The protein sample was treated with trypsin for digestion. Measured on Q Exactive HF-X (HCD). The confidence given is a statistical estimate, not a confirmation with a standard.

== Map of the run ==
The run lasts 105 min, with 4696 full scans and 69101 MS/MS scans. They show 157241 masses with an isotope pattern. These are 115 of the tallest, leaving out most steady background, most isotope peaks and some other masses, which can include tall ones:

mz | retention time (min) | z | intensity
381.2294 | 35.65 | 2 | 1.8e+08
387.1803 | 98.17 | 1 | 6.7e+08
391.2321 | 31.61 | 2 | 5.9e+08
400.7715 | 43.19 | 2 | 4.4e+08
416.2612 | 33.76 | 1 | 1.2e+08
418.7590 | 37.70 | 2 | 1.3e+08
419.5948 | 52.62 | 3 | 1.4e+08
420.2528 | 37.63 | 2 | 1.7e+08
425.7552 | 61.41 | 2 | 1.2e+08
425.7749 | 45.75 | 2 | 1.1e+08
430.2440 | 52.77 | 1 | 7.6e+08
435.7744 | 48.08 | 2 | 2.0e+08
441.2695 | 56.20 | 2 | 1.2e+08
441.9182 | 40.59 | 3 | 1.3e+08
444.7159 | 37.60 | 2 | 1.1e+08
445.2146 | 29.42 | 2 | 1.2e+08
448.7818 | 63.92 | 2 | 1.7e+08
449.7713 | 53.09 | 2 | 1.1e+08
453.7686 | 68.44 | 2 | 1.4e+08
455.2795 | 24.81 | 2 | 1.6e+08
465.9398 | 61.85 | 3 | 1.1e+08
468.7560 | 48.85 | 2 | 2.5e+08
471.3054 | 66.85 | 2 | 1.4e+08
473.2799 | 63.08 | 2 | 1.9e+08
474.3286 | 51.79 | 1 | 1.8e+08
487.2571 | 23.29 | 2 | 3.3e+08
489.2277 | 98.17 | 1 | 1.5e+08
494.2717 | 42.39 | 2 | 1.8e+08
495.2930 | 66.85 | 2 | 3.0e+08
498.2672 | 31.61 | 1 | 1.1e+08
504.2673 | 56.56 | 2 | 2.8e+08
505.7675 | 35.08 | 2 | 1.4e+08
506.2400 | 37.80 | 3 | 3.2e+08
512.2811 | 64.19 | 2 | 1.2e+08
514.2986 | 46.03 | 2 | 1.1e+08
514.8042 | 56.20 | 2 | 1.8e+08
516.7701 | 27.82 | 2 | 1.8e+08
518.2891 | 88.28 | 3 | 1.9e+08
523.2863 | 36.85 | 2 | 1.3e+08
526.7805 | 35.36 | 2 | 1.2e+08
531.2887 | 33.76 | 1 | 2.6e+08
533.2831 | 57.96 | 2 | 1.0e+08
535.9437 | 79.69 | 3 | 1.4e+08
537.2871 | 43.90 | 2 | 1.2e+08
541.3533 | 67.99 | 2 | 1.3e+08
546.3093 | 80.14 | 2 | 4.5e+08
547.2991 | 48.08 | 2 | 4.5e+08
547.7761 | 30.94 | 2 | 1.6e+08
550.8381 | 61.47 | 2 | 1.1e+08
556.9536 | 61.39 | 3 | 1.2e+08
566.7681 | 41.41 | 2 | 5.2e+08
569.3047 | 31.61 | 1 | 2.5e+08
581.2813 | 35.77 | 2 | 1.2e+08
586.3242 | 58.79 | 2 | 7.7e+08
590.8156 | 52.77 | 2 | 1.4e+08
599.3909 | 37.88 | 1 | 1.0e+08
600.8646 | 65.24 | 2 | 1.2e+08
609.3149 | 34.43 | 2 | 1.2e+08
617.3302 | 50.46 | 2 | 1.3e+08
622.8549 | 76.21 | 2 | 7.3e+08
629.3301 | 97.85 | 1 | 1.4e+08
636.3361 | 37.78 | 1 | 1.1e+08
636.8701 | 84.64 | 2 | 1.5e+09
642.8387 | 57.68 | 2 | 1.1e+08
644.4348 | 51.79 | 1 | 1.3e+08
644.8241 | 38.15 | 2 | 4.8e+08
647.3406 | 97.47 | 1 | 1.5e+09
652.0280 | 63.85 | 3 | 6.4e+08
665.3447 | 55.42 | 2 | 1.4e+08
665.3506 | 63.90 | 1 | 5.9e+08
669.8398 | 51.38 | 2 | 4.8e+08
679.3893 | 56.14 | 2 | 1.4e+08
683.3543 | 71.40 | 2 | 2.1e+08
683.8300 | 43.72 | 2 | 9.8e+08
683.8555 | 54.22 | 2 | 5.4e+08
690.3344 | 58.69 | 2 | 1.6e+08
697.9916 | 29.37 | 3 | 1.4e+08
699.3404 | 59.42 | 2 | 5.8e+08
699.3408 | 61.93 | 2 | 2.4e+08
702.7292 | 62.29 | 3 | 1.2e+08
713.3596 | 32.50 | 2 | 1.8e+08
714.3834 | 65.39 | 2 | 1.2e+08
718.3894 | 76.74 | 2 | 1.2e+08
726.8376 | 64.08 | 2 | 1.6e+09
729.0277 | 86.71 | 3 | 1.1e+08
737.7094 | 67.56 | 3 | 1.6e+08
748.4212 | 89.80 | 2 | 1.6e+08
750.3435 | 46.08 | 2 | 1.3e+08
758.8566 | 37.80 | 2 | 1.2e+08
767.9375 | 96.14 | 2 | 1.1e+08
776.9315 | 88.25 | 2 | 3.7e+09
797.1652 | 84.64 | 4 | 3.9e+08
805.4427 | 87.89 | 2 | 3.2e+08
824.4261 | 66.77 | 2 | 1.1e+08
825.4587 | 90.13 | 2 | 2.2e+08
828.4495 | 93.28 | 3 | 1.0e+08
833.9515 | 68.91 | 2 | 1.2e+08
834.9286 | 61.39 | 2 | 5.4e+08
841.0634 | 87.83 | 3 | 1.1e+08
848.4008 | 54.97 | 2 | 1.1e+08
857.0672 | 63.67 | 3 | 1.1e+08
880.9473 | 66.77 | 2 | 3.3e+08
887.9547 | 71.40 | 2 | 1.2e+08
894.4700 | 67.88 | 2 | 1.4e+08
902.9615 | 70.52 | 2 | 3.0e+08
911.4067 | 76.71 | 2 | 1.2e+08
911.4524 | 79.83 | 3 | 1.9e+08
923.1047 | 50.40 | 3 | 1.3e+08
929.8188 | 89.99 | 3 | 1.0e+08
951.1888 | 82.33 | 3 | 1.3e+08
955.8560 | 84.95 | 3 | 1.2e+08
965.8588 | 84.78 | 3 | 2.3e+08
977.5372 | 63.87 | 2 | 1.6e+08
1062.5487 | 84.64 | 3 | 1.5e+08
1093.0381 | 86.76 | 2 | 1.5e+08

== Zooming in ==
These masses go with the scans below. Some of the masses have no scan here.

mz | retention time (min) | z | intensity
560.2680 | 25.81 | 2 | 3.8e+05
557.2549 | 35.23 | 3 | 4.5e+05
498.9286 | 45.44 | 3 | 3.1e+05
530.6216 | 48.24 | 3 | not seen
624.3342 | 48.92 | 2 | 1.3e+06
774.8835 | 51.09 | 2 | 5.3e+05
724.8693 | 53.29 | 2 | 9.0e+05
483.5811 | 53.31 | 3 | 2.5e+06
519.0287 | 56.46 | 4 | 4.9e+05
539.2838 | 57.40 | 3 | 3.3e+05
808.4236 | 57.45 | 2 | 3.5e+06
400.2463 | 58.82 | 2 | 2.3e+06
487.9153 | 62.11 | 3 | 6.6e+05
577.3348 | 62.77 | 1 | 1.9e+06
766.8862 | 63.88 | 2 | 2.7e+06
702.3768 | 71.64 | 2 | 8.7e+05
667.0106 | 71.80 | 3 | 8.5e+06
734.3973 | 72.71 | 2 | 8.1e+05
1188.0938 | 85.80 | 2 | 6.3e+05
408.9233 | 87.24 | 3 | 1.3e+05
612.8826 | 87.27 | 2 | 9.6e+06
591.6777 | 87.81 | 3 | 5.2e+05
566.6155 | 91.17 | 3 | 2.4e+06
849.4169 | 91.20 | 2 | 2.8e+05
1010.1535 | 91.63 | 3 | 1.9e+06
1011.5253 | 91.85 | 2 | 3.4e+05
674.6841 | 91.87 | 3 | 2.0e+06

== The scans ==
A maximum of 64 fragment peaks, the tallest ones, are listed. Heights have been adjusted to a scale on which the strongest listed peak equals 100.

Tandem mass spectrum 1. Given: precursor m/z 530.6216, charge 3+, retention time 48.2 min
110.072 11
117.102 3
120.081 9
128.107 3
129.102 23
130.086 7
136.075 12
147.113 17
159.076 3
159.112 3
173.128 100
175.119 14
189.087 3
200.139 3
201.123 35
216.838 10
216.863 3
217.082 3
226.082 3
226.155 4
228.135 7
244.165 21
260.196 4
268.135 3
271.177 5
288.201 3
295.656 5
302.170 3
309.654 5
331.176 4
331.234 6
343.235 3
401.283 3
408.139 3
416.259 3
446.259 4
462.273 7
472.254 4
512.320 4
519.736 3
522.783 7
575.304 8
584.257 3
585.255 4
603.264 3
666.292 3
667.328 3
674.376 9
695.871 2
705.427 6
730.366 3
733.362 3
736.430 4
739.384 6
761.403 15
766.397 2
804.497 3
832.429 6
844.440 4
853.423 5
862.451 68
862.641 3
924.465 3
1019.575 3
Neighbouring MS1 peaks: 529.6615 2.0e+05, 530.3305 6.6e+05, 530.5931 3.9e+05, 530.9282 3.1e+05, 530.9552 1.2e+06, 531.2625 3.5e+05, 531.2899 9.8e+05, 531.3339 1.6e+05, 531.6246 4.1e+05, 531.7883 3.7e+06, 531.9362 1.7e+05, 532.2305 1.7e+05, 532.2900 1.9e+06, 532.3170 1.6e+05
Fragment assignments: no ion series assigned
Match: none found

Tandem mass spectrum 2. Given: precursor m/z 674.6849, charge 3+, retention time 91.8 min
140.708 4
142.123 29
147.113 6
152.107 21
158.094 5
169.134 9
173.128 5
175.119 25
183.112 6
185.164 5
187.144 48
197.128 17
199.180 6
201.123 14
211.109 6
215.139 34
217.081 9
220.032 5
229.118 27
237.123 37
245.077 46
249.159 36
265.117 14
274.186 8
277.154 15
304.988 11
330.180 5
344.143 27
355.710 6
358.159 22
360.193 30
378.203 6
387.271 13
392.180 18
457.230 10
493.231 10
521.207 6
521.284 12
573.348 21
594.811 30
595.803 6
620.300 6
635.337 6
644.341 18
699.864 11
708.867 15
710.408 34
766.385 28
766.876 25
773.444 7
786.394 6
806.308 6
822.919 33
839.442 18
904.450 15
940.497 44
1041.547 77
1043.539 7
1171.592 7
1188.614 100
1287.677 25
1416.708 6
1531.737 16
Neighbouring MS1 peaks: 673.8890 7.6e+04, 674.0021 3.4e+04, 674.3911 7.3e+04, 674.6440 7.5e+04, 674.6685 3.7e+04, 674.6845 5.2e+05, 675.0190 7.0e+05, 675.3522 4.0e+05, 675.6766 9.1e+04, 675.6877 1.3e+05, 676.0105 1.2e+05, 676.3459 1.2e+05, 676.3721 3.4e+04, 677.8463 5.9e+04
Fragment assignments: 175.12 y1 | 274.19 y2 | 387.27 y3 | 573.35 y4 | 710.41 y5 | 355.71 y5²⁺ | 839.44 y6 | 940.50 y7 | 1041.55 y8 | 521.28 y8²⁺ | 1188.61 y9 | 594.81 y9²⁺ | 1287.68 y10 | 644.34 y10²⁺ | 1416.71 y11 | 708.87 y11²⁺ | 1531.74 y12 | 766.39 y12²⁺ | 822.92 y13²⁺ | 904.45 y14²⁺ | 215.14 b2 | 378.20 b3 | 158.09 y1-NH3 | 1171.59 y9-NH3 | 635.34 y10-H2O²⁺ | 699.86 y11-H2O²⁺ | 197.13 b2-H2O | 360.19 b3-H2O | 187.14 a2 | 201.12 internal LD-CO | 217.08 internal DE-CO | 229.12 internal LD | 237.12 internal TY-CO | 245.08 internal DE | 249.16 internal YL-CO | 265.12 internal TY | 277.15 internal YL | 344.14 internal DEV | 358.16 internal LDE | 392.18 internal YLD | 457.23 internal LDEV | 493.23 internal TYLD
Match: LTYLDEVFTTEHWLVR (confidence 99%)

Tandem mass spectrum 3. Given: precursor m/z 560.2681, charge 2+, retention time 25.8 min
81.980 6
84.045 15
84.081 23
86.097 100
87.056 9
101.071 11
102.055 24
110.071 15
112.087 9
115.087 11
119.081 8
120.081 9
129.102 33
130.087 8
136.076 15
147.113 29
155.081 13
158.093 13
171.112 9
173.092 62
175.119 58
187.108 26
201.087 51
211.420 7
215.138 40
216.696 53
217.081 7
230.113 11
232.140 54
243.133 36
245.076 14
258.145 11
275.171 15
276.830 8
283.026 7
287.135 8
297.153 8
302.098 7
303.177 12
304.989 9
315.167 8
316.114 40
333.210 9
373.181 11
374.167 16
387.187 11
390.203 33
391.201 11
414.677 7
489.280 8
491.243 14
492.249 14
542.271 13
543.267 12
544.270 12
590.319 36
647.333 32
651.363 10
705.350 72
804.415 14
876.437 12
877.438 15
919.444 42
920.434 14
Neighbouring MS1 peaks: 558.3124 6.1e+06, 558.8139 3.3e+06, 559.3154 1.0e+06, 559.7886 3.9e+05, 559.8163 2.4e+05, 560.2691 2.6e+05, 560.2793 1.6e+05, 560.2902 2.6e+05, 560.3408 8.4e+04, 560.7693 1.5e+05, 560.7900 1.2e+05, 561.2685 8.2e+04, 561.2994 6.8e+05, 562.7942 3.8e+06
Fragment assignments: 175.12 y1 | 303.18 y2 | 390.20 y3 | 489.28 y4 | 590.32 y5 | 705.35 y6 | 804.42 y7 | 919.44 y8 | 201.09 b2 | 316.11 b3 | 158.09 y1-NH3 | 373.18 y3-NH3 | 173.09 a2 | 297.15 internal VSQ-H2O | 315.17 internal VSQ | 84.05 imm. E-H2O | 101.07 imm. Q | 102.06 imm. E | 112.09 imm. R-NH3
Match: AEDVDTVSQR (confidence 99%)

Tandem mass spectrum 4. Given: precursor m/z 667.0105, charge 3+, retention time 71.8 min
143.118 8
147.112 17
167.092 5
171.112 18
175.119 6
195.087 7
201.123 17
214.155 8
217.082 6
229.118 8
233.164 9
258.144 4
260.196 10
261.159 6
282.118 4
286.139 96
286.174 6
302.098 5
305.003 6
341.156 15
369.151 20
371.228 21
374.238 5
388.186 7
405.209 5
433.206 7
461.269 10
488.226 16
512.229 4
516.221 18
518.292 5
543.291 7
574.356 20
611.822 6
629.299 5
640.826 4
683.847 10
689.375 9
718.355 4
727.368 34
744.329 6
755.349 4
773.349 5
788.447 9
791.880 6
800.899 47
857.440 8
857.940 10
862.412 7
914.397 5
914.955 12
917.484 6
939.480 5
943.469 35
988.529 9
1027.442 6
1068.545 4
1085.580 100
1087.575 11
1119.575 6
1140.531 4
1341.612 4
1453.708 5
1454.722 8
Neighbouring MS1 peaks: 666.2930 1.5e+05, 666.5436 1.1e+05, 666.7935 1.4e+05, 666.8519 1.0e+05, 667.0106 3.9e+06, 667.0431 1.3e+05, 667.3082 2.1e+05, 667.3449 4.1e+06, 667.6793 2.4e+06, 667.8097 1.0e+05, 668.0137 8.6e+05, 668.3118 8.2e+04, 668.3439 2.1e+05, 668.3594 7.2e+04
Fragment assignments: no ion series assigned
Match: unidentified

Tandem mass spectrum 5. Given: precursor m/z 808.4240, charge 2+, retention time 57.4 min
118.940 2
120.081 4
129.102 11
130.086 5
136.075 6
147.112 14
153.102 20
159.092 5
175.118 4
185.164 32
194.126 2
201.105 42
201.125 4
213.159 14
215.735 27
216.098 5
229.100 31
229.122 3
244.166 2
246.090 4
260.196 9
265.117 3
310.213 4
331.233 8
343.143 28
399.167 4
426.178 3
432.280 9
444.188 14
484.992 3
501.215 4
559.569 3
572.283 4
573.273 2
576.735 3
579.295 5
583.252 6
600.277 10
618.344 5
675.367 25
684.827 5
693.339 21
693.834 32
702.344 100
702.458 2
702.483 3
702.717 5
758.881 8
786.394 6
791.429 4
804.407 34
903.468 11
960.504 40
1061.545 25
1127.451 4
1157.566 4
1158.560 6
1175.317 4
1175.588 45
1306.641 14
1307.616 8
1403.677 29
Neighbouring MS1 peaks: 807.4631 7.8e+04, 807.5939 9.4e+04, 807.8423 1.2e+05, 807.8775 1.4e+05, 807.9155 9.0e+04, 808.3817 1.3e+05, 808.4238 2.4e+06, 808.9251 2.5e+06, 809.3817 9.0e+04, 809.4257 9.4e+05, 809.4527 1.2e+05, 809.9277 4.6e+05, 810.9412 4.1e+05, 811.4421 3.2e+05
Fragment assignments: 147.11 y1 | 260.20 y2 | 331.23 y3 | 432.28 y4 | 618.34 y6 | 675.37 y7 | 804.41 y8 | 903.47 y9 | 960.50 y10 | 1061.55 y11 | 1175.59 y12 | 1403.68 y14 | 702.34 y14²⁺ | 758.88 y15²⁺ | 213.16 b2 | 310.21 b3 | 129.10 y1-H2O | 130.09 y1-NH3 | 786.39 y8-H2O | 1157.57 y12-H2O | 1158.56 y12-NH3 | 579.30 y12-H2O²⁺ | 693.34 y14-H2O²⁺ | 693.83 y14-NH3²⁺ | 185.16 a2 | 201.11 internal PM-CO | 216.10 internal NT | 229.10 internal PM | 246.09 internal MN | 343.14 internal PMN | 444.19 internal PMNT | 501.22 internal PMNTG | 600.28 internal PMNTGV
Match: VLPMNTGVEGGETALK (confidence 99%)

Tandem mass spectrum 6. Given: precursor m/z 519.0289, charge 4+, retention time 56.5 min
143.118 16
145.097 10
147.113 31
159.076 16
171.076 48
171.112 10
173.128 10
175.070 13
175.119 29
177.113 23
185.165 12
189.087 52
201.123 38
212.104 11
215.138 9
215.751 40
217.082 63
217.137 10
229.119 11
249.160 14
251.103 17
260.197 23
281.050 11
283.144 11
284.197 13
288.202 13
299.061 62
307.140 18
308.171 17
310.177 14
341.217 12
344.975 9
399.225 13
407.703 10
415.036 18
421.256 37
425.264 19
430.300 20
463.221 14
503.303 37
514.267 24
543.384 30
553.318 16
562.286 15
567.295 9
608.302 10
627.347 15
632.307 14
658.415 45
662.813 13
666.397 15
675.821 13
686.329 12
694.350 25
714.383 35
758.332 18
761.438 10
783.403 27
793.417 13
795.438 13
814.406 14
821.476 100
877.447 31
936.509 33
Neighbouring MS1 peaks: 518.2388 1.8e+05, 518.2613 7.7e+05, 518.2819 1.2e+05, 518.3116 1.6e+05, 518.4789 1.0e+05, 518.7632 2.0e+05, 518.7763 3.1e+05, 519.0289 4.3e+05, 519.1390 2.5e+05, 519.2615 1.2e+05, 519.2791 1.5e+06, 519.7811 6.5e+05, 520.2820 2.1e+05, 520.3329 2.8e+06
Fragment assignments: 175.12 y1 | 288.20 y2 | 425.26 y3 | 553.32 y4 | 666.40 y5 | 795.44 y6 | 308.17 b3 | 421.26 b4 | 714.38 b7-NH3 | 514.27 prec-H2O⁴⁺
Match: HGLLVPNTTTDQELQHIR via the M+1 peak (confidence 90%)

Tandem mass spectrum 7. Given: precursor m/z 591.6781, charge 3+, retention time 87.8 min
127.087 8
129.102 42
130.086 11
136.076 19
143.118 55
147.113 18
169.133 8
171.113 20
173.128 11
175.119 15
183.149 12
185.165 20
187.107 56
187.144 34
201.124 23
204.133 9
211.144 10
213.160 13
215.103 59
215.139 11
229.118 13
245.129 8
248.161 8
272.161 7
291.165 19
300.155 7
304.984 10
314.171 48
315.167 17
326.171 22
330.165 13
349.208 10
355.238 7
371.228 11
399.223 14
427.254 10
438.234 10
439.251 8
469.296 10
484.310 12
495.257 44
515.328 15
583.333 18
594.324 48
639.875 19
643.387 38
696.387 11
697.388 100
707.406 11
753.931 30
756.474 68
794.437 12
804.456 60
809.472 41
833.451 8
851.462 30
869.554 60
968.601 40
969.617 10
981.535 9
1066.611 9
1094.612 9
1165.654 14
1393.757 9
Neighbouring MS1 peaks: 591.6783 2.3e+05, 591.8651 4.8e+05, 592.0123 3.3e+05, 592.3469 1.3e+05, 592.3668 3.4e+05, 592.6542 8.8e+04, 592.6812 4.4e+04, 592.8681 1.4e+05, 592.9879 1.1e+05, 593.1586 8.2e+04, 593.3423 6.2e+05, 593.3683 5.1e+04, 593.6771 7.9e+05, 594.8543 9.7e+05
Fragment assignments: 147.11 y1 | 204.13 y2 | 291.17 y3 | 438.23 y4 | 495.26 y5 | 594.32 y6 | 707.41 y7 | 794.44 y8 | 851.46 y9 | 371.23 b3 | 484.31 b4 | 809.47 b7 | 1066.61 b10 | 129.10 y1-H2O | 130.09 y1-NH3 | 187.11 y2-NH3 | 833.45 y9-H2O | 326.17 internal PLD | 399.22 internal LDIG | 439.25 internal LPLD
Match: IKELPLDIGSIVGFSGK (confidence 99%)

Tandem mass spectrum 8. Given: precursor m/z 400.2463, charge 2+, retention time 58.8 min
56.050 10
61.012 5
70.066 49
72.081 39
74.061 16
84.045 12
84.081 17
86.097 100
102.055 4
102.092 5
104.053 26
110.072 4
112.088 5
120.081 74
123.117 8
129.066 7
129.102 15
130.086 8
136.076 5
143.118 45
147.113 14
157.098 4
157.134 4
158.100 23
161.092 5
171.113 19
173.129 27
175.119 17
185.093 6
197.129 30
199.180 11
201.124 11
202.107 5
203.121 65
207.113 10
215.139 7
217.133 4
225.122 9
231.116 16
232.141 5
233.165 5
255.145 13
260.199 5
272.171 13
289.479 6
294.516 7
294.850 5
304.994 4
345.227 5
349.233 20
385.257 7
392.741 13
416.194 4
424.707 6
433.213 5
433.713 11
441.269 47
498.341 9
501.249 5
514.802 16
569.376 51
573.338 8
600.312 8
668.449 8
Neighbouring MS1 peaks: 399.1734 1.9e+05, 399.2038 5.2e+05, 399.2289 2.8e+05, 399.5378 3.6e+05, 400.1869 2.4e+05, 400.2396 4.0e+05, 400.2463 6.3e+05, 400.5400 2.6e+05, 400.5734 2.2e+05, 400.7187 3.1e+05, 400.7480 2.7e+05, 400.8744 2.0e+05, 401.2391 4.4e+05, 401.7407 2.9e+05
Fragment assignments: 175.12 y1 | 272.17 y2 | 385.26 y3 | 498.34 y4 | 569.38 y5 | 668.45 y6 | 231.12 b2 | 255.15 y2-NH3 | 203.12 a2 | 143.12 internal VA-CO | 171.11 internal VA | 70.07 imm. P | 72.08 imm. V | 86.10 imm. L/I | 104.05 imm. M | 112.09 imm. R-NH3
Match: MVALLPR (confidence 99%)

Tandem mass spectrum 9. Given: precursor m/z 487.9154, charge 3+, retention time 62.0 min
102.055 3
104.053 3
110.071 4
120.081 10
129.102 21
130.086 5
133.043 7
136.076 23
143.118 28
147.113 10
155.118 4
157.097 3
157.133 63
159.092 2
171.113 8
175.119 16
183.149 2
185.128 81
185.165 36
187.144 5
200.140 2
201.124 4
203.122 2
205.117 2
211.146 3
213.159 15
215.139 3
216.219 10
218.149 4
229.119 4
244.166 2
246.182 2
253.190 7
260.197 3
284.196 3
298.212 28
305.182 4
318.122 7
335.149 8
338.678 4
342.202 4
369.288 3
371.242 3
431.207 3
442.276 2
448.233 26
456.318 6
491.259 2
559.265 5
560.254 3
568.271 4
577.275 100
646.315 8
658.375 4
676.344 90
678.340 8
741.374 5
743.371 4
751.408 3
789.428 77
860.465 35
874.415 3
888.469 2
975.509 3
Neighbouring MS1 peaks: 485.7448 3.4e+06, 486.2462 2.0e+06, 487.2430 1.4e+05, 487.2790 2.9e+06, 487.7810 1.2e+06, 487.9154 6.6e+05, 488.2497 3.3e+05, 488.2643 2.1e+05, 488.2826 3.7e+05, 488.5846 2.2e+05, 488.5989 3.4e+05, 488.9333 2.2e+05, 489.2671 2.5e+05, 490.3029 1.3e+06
Fragment assignments: 147.11 y1 | 218.15 y2 | 305.18 y3 | 491.26 y4 | 751.41 y6 | 888.47 y7 | 975.51 y8 | 568.27 y9²⁺ | 646.32 y11²⁺ | 171.11 b2 | 129.10 y1-H2O | 130.09 y1-NH3 | 201.12 y2-NH3 | 559.27 y9-H2O²⁺ | 143.12 a2 | 200.14 a3 | 110.07 imm. H | 120.08 imm. F | 133.04 imm. C(cam) | 159.09 imm. W
Match: AVGVC[+57.0215]SHLFWSAK (confidence 90%)

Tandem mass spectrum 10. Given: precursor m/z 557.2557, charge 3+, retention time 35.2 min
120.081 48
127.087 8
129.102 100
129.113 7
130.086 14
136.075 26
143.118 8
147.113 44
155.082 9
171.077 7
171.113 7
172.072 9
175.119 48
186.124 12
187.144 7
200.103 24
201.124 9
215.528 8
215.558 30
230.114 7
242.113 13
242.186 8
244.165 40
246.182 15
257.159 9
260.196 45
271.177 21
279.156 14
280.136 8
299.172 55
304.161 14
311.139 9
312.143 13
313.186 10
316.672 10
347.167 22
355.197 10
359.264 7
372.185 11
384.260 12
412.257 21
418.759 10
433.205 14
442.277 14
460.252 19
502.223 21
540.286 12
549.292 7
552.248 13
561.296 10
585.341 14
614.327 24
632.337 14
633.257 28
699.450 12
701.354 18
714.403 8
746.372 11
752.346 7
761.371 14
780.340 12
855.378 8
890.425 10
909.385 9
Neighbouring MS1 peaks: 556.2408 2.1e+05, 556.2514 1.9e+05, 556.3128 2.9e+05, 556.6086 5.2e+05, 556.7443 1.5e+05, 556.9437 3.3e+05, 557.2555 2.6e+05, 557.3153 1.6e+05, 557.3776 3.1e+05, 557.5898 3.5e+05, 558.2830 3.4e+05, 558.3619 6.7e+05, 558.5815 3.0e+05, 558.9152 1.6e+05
Fragment assignments: 175.12 y1 | 304.16 y2 | 433.21 y3 | 561.30 y4 | 632.34 y5 | 316.67 y5²⁺ | 761.37 y6 | 890.43 y7 | 502.22 b4 | 633.26 b5 | 780.34 b6 | 909.39 b7 | 614.33 y5-H2O | 372.19 y6-H2O²⁺ | 129.11 a1 | 120.08 imm. F
Match: RTDEMFEEAKEER (confidence 99%)

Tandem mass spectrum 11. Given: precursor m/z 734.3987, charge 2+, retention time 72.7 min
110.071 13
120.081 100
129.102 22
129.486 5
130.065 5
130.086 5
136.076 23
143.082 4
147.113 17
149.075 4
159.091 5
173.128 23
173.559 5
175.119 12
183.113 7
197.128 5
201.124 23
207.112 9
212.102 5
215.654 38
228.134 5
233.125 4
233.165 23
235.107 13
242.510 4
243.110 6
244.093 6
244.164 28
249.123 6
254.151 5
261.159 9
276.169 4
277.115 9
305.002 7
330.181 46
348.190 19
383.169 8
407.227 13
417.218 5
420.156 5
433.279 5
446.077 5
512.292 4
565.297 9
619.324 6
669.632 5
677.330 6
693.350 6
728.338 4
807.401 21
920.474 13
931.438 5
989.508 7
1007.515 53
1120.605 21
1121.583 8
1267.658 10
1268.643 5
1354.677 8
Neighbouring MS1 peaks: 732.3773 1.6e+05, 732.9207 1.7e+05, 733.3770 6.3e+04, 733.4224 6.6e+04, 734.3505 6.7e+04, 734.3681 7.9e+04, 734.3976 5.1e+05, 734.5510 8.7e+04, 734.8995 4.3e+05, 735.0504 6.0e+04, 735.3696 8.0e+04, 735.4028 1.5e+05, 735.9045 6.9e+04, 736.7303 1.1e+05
Fragment assignments: 147.11 y1 | 244.16 y2 | 407.23 y3 | 565.30 y5 | 693.35 y6 | 807.40 y7 | 920.47 y8 | 1007.52 y9 | 1120.61 y10 | 1267.66 y11 | 1354.68 y12 | 201.12 b2 | 348.19 b3 | 129.10 y1-H2O | 130.09 y1-NH3 | 989.51 y9-H2O | 183.11 b2-H2O | 330.18 b3-H2O | 173.13 a2 | 207.11 internal SF-CO | 228.13 internal LN | 233.17 internal FL-CO | 235.11 internal SF | 243.11 internal NQ | 261.16 internal FL | 120.08 imm. F | 136.08 imm. Y
Match: ISFLSLNQGTYPK (confidence 99%)

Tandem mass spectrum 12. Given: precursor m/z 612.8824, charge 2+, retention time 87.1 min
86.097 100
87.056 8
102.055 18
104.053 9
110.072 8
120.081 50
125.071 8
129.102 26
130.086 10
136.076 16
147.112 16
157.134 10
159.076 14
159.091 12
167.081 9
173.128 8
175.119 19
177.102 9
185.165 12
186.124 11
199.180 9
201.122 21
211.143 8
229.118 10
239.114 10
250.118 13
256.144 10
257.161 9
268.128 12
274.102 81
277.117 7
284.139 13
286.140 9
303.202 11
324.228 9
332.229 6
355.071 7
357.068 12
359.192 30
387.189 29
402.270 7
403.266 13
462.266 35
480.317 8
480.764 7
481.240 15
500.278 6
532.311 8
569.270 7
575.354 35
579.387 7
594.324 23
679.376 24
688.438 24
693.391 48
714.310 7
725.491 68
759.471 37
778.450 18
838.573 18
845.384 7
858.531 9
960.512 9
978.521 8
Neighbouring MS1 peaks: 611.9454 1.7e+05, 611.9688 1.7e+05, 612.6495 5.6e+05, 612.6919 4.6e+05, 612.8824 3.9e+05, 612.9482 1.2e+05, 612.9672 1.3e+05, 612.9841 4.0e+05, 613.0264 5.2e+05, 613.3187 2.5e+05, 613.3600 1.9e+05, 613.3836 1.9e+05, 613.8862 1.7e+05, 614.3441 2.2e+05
Fragment assignments: 147.11 y1 | 303.20 y3 | 402.27 y4 | 725.49 y7 | 838.57 y8 | 159.08 b2 | 274.10 b3 | 387.19 b4 | 129.10 y1-H2O | 130.09 y1-NH3 | 359.19 a4 | 286.14 internal GDI | 324.23 internal IIP | 480.32 internal PLLVG | 579.39 internal PLLVGV | 86.10 imm. L/I
Match: TGDIIPLLVGVK (confidence 99%)

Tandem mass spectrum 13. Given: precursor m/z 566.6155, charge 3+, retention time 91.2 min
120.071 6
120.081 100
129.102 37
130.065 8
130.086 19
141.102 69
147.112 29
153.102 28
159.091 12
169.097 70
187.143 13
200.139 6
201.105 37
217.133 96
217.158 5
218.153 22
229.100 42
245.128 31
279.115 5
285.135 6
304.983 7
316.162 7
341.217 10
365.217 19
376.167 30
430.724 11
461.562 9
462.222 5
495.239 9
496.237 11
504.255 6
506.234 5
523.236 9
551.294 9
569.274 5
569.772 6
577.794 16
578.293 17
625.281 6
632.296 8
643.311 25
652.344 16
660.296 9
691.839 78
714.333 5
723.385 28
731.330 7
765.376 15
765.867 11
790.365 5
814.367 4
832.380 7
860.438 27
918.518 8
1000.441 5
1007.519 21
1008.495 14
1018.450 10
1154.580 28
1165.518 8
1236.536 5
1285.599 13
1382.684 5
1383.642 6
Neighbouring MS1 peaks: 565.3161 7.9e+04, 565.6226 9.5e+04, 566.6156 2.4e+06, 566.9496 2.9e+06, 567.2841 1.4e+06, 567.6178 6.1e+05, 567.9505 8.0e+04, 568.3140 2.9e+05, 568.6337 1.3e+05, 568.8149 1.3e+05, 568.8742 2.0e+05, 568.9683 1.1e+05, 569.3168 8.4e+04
Fragment assignments: 147.11 y1 | 218.15 y2 | 365.22 y3 | 551.29 y4 | 652.34 y5 | 723.39 y6 | 860.44 y7 | 430.72 y7²⁺ | 1007.52 y8 | 504.26 y8²⁺ | 1154.58 y9 | 577.79 y9²⁺ | 1285.60 y10 | 643.31 y10²⁺ | 1382.68 y11 | 691.84 y11²⁺ | 461.56 y11³⁺ | 765.38 y12²⁺ | 169.10 b2 | 316.16 b3 | 129.10 y1-H2O | 130.09 y1-NH3 | 200.14 y2-H2O | 569.27 y9-NH3²⁺ | 141.10 a2 | 201.11 internal PM-CO | 217.13 internal PF-CO | 229.10 internal PM | 245.13 internal PF | 279.12 internal MF | 285.14 internal FH | 376.17 internal FPM | 523.24 internal FPMF | 660.30 internal PMFFH | 731.33 internal PMFFHA | 120.08 imm. F | 159.09 imm. W | 569.77 y9-NH3²⁺+i | 578.29 y9²⁺+i
Match: APFPMFFHATWFAK (confidence 99%)

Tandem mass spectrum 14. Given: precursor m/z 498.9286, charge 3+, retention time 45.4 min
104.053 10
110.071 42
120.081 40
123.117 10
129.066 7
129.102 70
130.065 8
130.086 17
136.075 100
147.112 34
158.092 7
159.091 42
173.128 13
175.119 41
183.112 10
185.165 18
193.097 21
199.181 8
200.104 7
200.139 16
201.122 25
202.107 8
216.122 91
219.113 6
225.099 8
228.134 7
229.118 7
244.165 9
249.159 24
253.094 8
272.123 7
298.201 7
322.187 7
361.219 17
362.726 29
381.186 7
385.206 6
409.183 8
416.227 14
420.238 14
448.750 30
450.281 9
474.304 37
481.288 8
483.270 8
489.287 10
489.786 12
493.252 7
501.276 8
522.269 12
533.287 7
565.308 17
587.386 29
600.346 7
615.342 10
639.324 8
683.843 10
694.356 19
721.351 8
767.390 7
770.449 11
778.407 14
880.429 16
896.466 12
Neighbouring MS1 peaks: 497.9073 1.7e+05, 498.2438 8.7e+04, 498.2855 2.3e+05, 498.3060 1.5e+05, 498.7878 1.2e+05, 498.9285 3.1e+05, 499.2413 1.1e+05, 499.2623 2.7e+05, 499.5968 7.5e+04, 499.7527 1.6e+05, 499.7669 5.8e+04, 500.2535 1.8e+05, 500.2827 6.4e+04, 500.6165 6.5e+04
Fragment assignments: 175.12 y1 | 322.19 y2 | 450.28 y3 | 565.31 y4 | 694.36 y5 | 880.43 y6 | 683.84 y11²⁺ | 200.14 b2 | 615.34 b6 | 158.09 y1-NH3 | 639.32 y10-H2O²⁺ | 183.11 b2-NH3 | 493.25 prec-NH3³⁺ | 120.08 imm. F | 159.09 imm. W
Match: KAQSSLWEDKFR (confidence 99%)

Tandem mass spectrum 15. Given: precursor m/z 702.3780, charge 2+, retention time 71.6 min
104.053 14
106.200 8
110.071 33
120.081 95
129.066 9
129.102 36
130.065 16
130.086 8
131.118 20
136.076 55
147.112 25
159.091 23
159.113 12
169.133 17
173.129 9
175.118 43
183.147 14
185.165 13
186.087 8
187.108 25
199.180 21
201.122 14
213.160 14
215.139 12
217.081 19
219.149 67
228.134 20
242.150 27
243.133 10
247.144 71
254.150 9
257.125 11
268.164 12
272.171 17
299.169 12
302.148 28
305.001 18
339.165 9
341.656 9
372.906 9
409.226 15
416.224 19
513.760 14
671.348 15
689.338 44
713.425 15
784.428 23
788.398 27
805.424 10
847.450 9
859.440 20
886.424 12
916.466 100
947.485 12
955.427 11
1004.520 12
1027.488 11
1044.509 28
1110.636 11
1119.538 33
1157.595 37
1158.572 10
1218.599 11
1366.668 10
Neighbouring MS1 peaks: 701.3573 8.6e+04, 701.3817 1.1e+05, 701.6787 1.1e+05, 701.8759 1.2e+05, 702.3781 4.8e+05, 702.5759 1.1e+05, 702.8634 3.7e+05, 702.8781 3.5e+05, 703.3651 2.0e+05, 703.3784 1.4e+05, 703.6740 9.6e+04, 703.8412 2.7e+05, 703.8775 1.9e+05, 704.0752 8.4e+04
Fragment assignments: 175.12 y1 | 272.17 y2 | 416.22 y4 | 689.34 y6 | 788.40 y7 | 859.44 y8 | 916.47 y9 | 1044.51 y10 | 1157.60 y11 | 247.14 b2 | 1027.49 y10-NH3 | 513.76 y10-H2O²⁺ | 784.43 b8-H2O | 219.15 a2 | 129.07 internal GA | 159.11 internal VS-CO | 185.17 internal VL-CO | 186.09 internal QG | 187.11 internal VS | 213.16 internal VL | 228.13 internal GAV | 242.15 internal LQ | 257.13 internal QGA | 299.17 internal LQG | 120.08 imm. F | 159.09 imm. W
Match: FVLQGAVSWGSPR (confidence 99%)

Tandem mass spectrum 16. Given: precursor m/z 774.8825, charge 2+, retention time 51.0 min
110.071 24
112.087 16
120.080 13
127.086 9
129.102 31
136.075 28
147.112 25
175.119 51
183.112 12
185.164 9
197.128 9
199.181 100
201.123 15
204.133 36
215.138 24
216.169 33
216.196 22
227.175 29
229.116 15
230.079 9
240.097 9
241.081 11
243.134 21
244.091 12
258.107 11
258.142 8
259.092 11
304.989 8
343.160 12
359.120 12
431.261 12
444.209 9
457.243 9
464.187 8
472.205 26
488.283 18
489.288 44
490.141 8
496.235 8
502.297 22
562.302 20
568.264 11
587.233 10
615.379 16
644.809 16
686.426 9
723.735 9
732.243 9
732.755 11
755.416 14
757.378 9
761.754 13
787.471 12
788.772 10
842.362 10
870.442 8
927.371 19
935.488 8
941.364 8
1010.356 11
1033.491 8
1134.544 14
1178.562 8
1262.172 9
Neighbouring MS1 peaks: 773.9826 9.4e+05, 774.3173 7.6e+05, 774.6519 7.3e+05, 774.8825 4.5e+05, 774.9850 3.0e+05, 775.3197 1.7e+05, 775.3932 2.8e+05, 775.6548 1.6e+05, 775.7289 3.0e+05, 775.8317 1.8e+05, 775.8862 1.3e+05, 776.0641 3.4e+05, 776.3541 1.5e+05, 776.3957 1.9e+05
Fragment assignments: 147.11 y1 | 204.13 y2 | 431.26 y4 | 502.30 y5 | 615.38 y6 | 787.47 y8 | 1178.56 y11 | 243.13 b2 | 129.10 y1-H2O | 644.81 y12-H2O²⁺ | 215.14 a2
Match: LEQEDM[+15.9949]TALANIGK (confidence 99%)

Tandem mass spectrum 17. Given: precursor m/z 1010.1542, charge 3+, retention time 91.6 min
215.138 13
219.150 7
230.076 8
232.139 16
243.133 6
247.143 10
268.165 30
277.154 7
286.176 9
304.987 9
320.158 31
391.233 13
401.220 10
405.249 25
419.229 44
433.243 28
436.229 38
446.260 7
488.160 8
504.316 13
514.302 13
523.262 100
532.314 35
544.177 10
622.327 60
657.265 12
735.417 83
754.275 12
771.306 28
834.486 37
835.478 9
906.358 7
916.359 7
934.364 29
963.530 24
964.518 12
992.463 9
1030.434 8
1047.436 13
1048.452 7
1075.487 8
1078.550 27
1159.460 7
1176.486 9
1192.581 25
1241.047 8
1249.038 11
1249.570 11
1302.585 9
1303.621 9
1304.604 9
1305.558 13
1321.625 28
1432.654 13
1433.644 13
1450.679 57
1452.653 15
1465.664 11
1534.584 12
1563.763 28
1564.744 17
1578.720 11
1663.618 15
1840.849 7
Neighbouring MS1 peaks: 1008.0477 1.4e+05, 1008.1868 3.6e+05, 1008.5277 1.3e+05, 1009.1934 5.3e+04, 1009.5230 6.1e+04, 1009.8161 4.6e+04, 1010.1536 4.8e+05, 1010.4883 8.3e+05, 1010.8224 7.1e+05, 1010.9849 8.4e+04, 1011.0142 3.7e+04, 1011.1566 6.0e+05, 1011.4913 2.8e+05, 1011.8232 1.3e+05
Fragment assignments: 232.14 y2 | 436.23 y4 | 523.26 y5 | 622.33 y6 | 735.42 y7 | 834.49 y8 | 963.53 y9 | 1078.55 y10 | 1192.58 y11 | 1321.63 y12 | 1450.68 y13 | 1563.76 y14 | 1840.85 y16 | 215.14 b2 | 286.18 b3 | 433.24 b4 | 532.31 b5 | 1075.49 b10 | 1465.66 b13 | 1303.62 y12-H2O | 1304.60 y12-NH3 | 1432.65 y13-H2O | 1433.64 y13-NH3 | 268.17 b3-H2O | 514.30 b5-H2O | 405.25 a4 | 504.32 a5 | 219.15 internal FV-CO | 230.08 internal ND | 243.13 internal IE | 247.14 internal FV | 277.15 internal YI | 320.16 internal TAF | 419.23 internal TAFV | 488.16 internal EEND | 544.18 internal PNDGC[+57.0215] | 657.27 internal PNDGC[+57.0215]L
Match: ITAFVPNDGC[+57.0215]LNYIEENDEVLVSGFGR (confidence 99%)

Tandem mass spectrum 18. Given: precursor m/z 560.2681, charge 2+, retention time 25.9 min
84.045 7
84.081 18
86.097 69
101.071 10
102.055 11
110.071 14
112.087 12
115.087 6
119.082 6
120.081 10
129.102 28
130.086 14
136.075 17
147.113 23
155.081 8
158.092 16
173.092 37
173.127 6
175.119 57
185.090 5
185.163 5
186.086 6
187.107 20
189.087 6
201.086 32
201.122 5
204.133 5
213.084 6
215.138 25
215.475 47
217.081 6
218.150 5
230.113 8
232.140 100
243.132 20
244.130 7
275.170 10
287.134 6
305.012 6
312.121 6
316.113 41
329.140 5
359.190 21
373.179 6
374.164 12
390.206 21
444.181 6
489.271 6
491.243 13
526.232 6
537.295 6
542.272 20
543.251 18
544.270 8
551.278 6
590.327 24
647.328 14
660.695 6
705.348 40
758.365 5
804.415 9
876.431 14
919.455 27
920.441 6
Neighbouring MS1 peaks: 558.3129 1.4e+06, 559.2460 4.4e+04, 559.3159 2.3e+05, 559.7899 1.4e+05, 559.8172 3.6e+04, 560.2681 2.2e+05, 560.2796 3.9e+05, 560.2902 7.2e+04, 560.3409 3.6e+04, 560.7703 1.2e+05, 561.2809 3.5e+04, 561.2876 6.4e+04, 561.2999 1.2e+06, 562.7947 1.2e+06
Same precursor as scan 3 and at about the same time. Shared peaks include scan 3's b3, y1, y3, y4, y5, y6, y7 and y8.
Fragment assignments: 175.12 y1 | 390.21 y3 | 489.27 y4 | 590.33 y5 | 705.35 y6 | 804.42 y7 | 919.46 y8 | 201.09 b2 | 316.11 b3 | 158.09 y1-NH3 | 373.18 y3-NH3 | 173.09 a2 | 84.05 imm. E-H2O | 101.07 imm. Q | 102.06 imm. E | 112.09 imm. R-NH3
Match: AEDVDTVSQR (confidence 99%)

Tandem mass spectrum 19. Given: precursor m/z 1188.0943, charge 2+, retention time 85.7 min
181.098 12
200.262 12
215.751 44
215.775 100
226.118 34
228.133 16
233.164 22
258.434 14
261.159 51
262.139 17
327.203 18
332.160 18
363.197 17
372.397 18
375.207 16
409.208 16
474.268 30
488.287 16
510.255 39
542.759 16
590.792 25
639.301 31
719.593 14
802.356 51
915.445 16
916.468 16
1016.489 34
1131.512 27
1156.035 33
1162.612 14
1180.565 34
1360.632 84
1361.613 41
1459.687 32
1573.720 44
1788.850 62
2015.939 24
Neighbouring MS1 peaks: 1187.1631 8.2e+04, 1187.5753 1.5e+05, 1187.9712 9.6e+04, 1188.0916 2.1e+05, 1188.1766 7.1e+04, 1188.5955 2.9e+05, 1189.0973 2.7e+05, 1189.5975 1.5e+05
Fragment assignments: 262.14 y2 | 409.21 y3 | 510.26 y4 | 639.30 y5 | 802.36 y6 | 915.45 y7 | 1016.49 y8 | 1131.51 y9 | 1360.63 y11 | 1459.69 y12 | 1573.72 y13 | 1788.85 y15 | 2015.94 y18 | 261.16 b2 | 474.27 b5 | 233.16 a2 | 228.13 internal GGL | 327.20 internal VGGL
Match: LFVGGLSQNVTQDTLYETFDK (confidence 99%)

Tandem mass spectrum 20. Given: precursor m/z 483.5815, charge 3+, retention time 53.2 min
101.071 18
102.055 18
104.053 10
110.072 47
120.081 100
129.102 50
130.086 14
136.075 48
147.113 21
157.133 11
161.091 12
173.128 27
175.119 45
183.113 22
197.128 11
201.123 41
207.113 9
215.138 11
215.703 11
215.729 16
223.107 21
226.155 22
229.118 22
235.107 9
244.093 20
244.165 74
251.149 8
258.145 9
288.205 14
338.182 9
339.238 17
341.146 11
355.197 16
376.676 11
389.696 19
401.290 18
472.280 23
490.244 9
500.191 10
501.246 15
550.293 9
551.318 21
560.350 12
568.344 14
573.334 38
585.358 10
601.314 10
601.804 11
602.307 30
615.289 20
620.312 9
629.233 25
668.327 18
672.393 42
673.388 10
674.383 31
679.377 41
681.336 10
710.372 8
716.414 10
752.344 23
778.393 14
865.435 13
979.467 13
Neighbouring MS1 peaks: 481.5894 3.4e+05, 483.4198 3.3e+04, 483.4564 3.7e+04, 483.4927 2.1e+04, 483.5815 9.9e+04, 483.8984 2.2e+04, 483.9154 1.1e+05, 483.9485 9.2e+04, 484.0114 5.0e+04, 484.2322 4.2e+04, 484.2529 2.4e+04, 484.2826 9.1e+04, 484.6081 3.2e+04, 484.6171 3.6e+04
Fragment assignments: 175.12 y1 | 338.18 y2 | 501.25 y3 | 615.29 y4 | 752.34 y5 | 376.68 y5²⁺ | 865.44 y6 | 979.47 y7 | 490.24 y7²⁺ | 668.33 y10²⁺ | 229.12 b2 | 602.31 y9-NH3²⁺ | 679.38 b6-H2O | 201.12 a2 | 101.07 imm. Q | 110.07 imm. H | 136.08 imm. Y
Match: LDQLNLHNYYR (confidence 99%)
Likely interfering peptide: KPLPDQVSIVEPK/3 at m/z 483.95, with 147.11 y1 | 226.16 b2 | 244.17 y2 | 339.24 b3 | 472.28 y4 | 551.32 b5 | 585.36 y5 | 672.39 y6

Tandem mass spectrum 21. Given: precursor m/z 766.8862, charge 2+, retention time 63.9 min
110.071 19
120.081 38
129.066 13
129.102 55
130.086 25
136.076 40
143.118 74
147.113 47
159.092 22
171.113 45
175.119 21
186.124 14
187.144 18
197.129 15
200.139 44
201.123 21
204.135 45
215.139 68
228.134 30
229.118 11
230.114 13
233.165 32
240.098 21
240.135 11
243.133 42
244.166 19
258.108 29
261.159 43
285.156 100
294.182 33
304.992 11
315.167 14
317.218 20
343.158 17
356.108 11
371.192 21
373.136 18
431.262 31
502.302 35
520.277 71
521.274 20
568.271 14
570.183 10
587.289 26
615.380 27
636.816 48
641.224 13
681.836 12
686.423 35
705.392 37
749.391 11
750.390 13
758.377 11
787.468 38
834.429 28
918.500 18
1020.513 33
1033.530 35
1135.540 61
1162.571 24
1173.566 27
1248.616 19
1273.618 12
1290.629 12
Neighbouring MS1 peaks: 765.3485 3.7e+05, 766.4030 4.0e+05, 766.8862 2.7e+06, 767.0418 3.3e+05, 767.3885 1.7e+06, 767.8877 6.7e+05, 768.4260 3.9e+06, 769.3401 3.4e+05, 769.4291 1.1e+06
Against scan 16, the neutral mass is about 15.99 Da lighter. Shared peaks include that scan's b2, y1, y2, y4, y5, y6 and y8. Shifted by that mass: that scan's y11 to 1162.57.
Fragment assignments: 147.11 y1 | 204.14 y2 | 317.22 y3 | 431.26 y4 | 502.30 y5 | 615.38 y6 | 686.42 y7 | 787.47 y8 | 918.50 y9 | 1033.53 y10 | 1162.57 y11 | 1290.63 y12 | 243.13 b2 | 371.19 b3 | 129.10 y1-H2O | 130.09 y1-NH3 | 186.12 y2-H2O | 1273.62 y12-NH3 | 636.82 y12-H2O²⁺ | 215.14 a2 | 758.38 prec-NH3²⁺ | 285.16 internal NIG | 373.14 internal QED
Match: LEQEDMTALANIGK (confidence 99%)

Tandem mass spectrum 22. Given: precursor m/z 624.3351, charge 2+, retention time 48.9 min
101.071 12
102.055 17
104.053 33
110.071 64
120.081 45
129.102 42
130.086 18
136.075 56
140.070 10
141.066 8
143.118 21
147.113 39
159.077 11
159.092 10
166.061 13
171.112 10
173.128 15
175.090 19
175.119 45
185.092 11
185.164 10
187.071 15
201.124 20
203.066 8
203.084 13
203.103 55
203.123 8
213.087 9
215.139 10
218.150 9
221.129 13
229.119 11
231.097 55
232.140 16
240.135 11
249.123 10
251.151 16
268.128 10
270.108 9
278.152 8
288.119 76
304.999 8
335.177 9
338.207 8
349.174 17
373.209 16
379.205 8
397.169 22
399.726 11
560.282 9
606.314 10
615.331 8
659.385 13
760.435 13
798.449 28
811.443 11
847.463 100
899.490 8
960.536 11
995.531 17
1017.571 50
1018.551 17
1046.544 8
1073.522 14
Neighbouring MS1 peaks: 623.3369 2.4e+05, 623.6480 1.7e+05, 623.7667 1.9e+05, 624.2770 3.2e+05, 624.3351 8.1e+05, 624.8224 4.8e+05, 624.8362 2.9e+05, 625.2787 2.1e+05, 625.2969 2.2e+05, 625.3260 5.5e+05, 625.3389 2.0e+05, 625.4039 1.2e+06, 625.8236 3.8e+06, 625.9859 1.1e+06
Fragment assignments: 175.12 y1 | 232.14 y2 | 659.39 y6 | 760.44 y7 | 847.46 y8 | 1017.57 y10 | 231.10 b2 | 288.12 b3 | 213.09 b2-H2O | 270.11 b3-H2O | 203.10 a2 | 615.33 prec-H2O²⁺ | 102.06 imm. E
Match: TEGISTTNLVGR (confidence 99%)

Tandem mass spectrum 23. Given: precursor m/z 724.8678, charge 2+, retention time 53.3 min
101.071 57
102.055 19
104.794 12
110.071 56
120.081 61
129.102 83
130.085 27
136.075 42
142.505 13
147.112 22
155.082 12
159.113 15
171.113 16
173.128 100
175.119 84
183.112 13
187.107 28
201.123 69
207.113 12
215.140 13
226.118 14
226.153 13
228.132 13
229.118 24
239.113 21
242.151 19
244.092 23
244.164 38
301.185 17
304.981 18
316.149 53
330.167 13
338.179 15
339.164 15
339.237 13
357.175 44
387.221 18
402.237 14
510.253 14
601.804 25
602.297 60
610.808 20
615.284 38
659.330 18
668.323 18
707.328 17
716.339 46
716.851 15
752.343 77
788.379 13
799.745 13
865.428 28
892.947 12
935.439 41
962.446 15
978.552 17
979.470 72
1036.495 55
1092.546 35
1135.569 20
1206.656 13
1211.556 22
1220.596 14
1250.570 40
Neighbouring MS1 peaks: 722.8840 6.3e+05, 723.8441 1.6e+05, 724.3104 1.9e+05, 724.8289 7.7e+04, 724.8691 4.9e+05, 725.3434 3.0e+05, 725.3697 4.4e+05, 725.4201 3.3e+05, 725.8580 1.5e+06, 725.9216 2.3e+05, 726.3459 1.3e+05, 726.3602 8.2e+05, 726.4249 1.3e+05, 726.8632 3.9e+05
Same neutral mass as scan 20, at another charge and at about the same time. Recurring here: that scan's b2, y1, y2, y4, y5, y6, y7 and y10²⁺.
Fragment assignments: 175.12 y1 | 338.18 y2 | 615.28 y4 | 752.34 y5 | 865.43 y6 | 979.47 y7 | 1092.55 y8 | 1220.60 y9 | 610.81 y9²⁺ | 668.32 y10²⁺ | 229.12 b2 | 357.18 b3 | 962.45 y7-NH3 | 602.30 y9-NH3²⁺ | 339.16 b3-H2O | 201.12 a2 | 101.07 imm. Q | 110.07 imm. H | 136.08 imm. Y
Match: LDQLNLHNYYR (confidence 99%)

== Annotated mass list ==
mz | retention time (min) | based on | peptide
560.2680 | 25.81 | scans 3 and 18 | AEDVDTVSQR
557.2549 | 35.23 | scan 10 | RTDEMFEEAKEER
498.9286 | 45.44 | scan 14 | KAQSSLWEDKFR
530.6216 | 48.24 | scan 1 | not assigned
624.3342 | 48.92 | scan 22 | TEGISTTNLVGR
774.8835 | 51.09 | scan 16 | LEQEDM[+15.9949]TALANIGK
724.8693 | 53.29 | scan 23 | LDQLNLHNYYR
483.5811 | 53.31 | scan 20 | LDQLNLHNYYR
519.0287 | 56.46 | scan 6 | HGLLVPNTTTDQELQHIR via the M+1 peak
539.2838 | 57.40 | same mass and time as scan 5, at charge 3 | VLPMNTGVEGGETALK
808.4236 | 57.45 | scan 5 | VLPMNTGVEGGETALK
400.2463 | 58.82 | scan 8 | MVALLPR
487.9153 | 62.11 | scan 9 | AVGVC[+57.0215]SHLFWSAK
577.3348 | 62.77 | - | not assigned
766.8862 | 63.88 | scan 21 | LEQEDMTALANIGK
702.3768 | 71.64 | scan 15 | FVLQGAVSWGSPR
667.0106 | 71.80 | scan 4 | not assigned
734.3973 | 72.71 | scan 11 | ISFLSLNQGTYPK
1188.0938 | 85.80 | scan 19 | LFVGGLSQNVTQDTLYETFDK
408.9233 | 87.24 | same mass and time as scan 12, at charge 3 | TGDIIPLLVGVK
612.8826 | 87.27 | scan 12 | TGDIIPLLVGVK
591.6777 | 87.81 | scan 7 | IKELPLDIGSIVGFSGK
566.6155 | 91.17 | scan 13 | APFPMFFHATWFAK
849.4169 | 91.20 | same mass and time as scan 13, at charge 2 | APFPMFFHATWFAK
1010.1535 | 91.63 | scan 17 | ITAFVPNDGC[+57.0215]LNYIEENDEVLVSGFGR
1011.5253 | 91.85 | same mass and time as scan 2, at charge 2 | LTYLDEVFTTEHWLVR
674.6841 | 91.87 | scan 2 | LTYLDEVFTTEHWLVR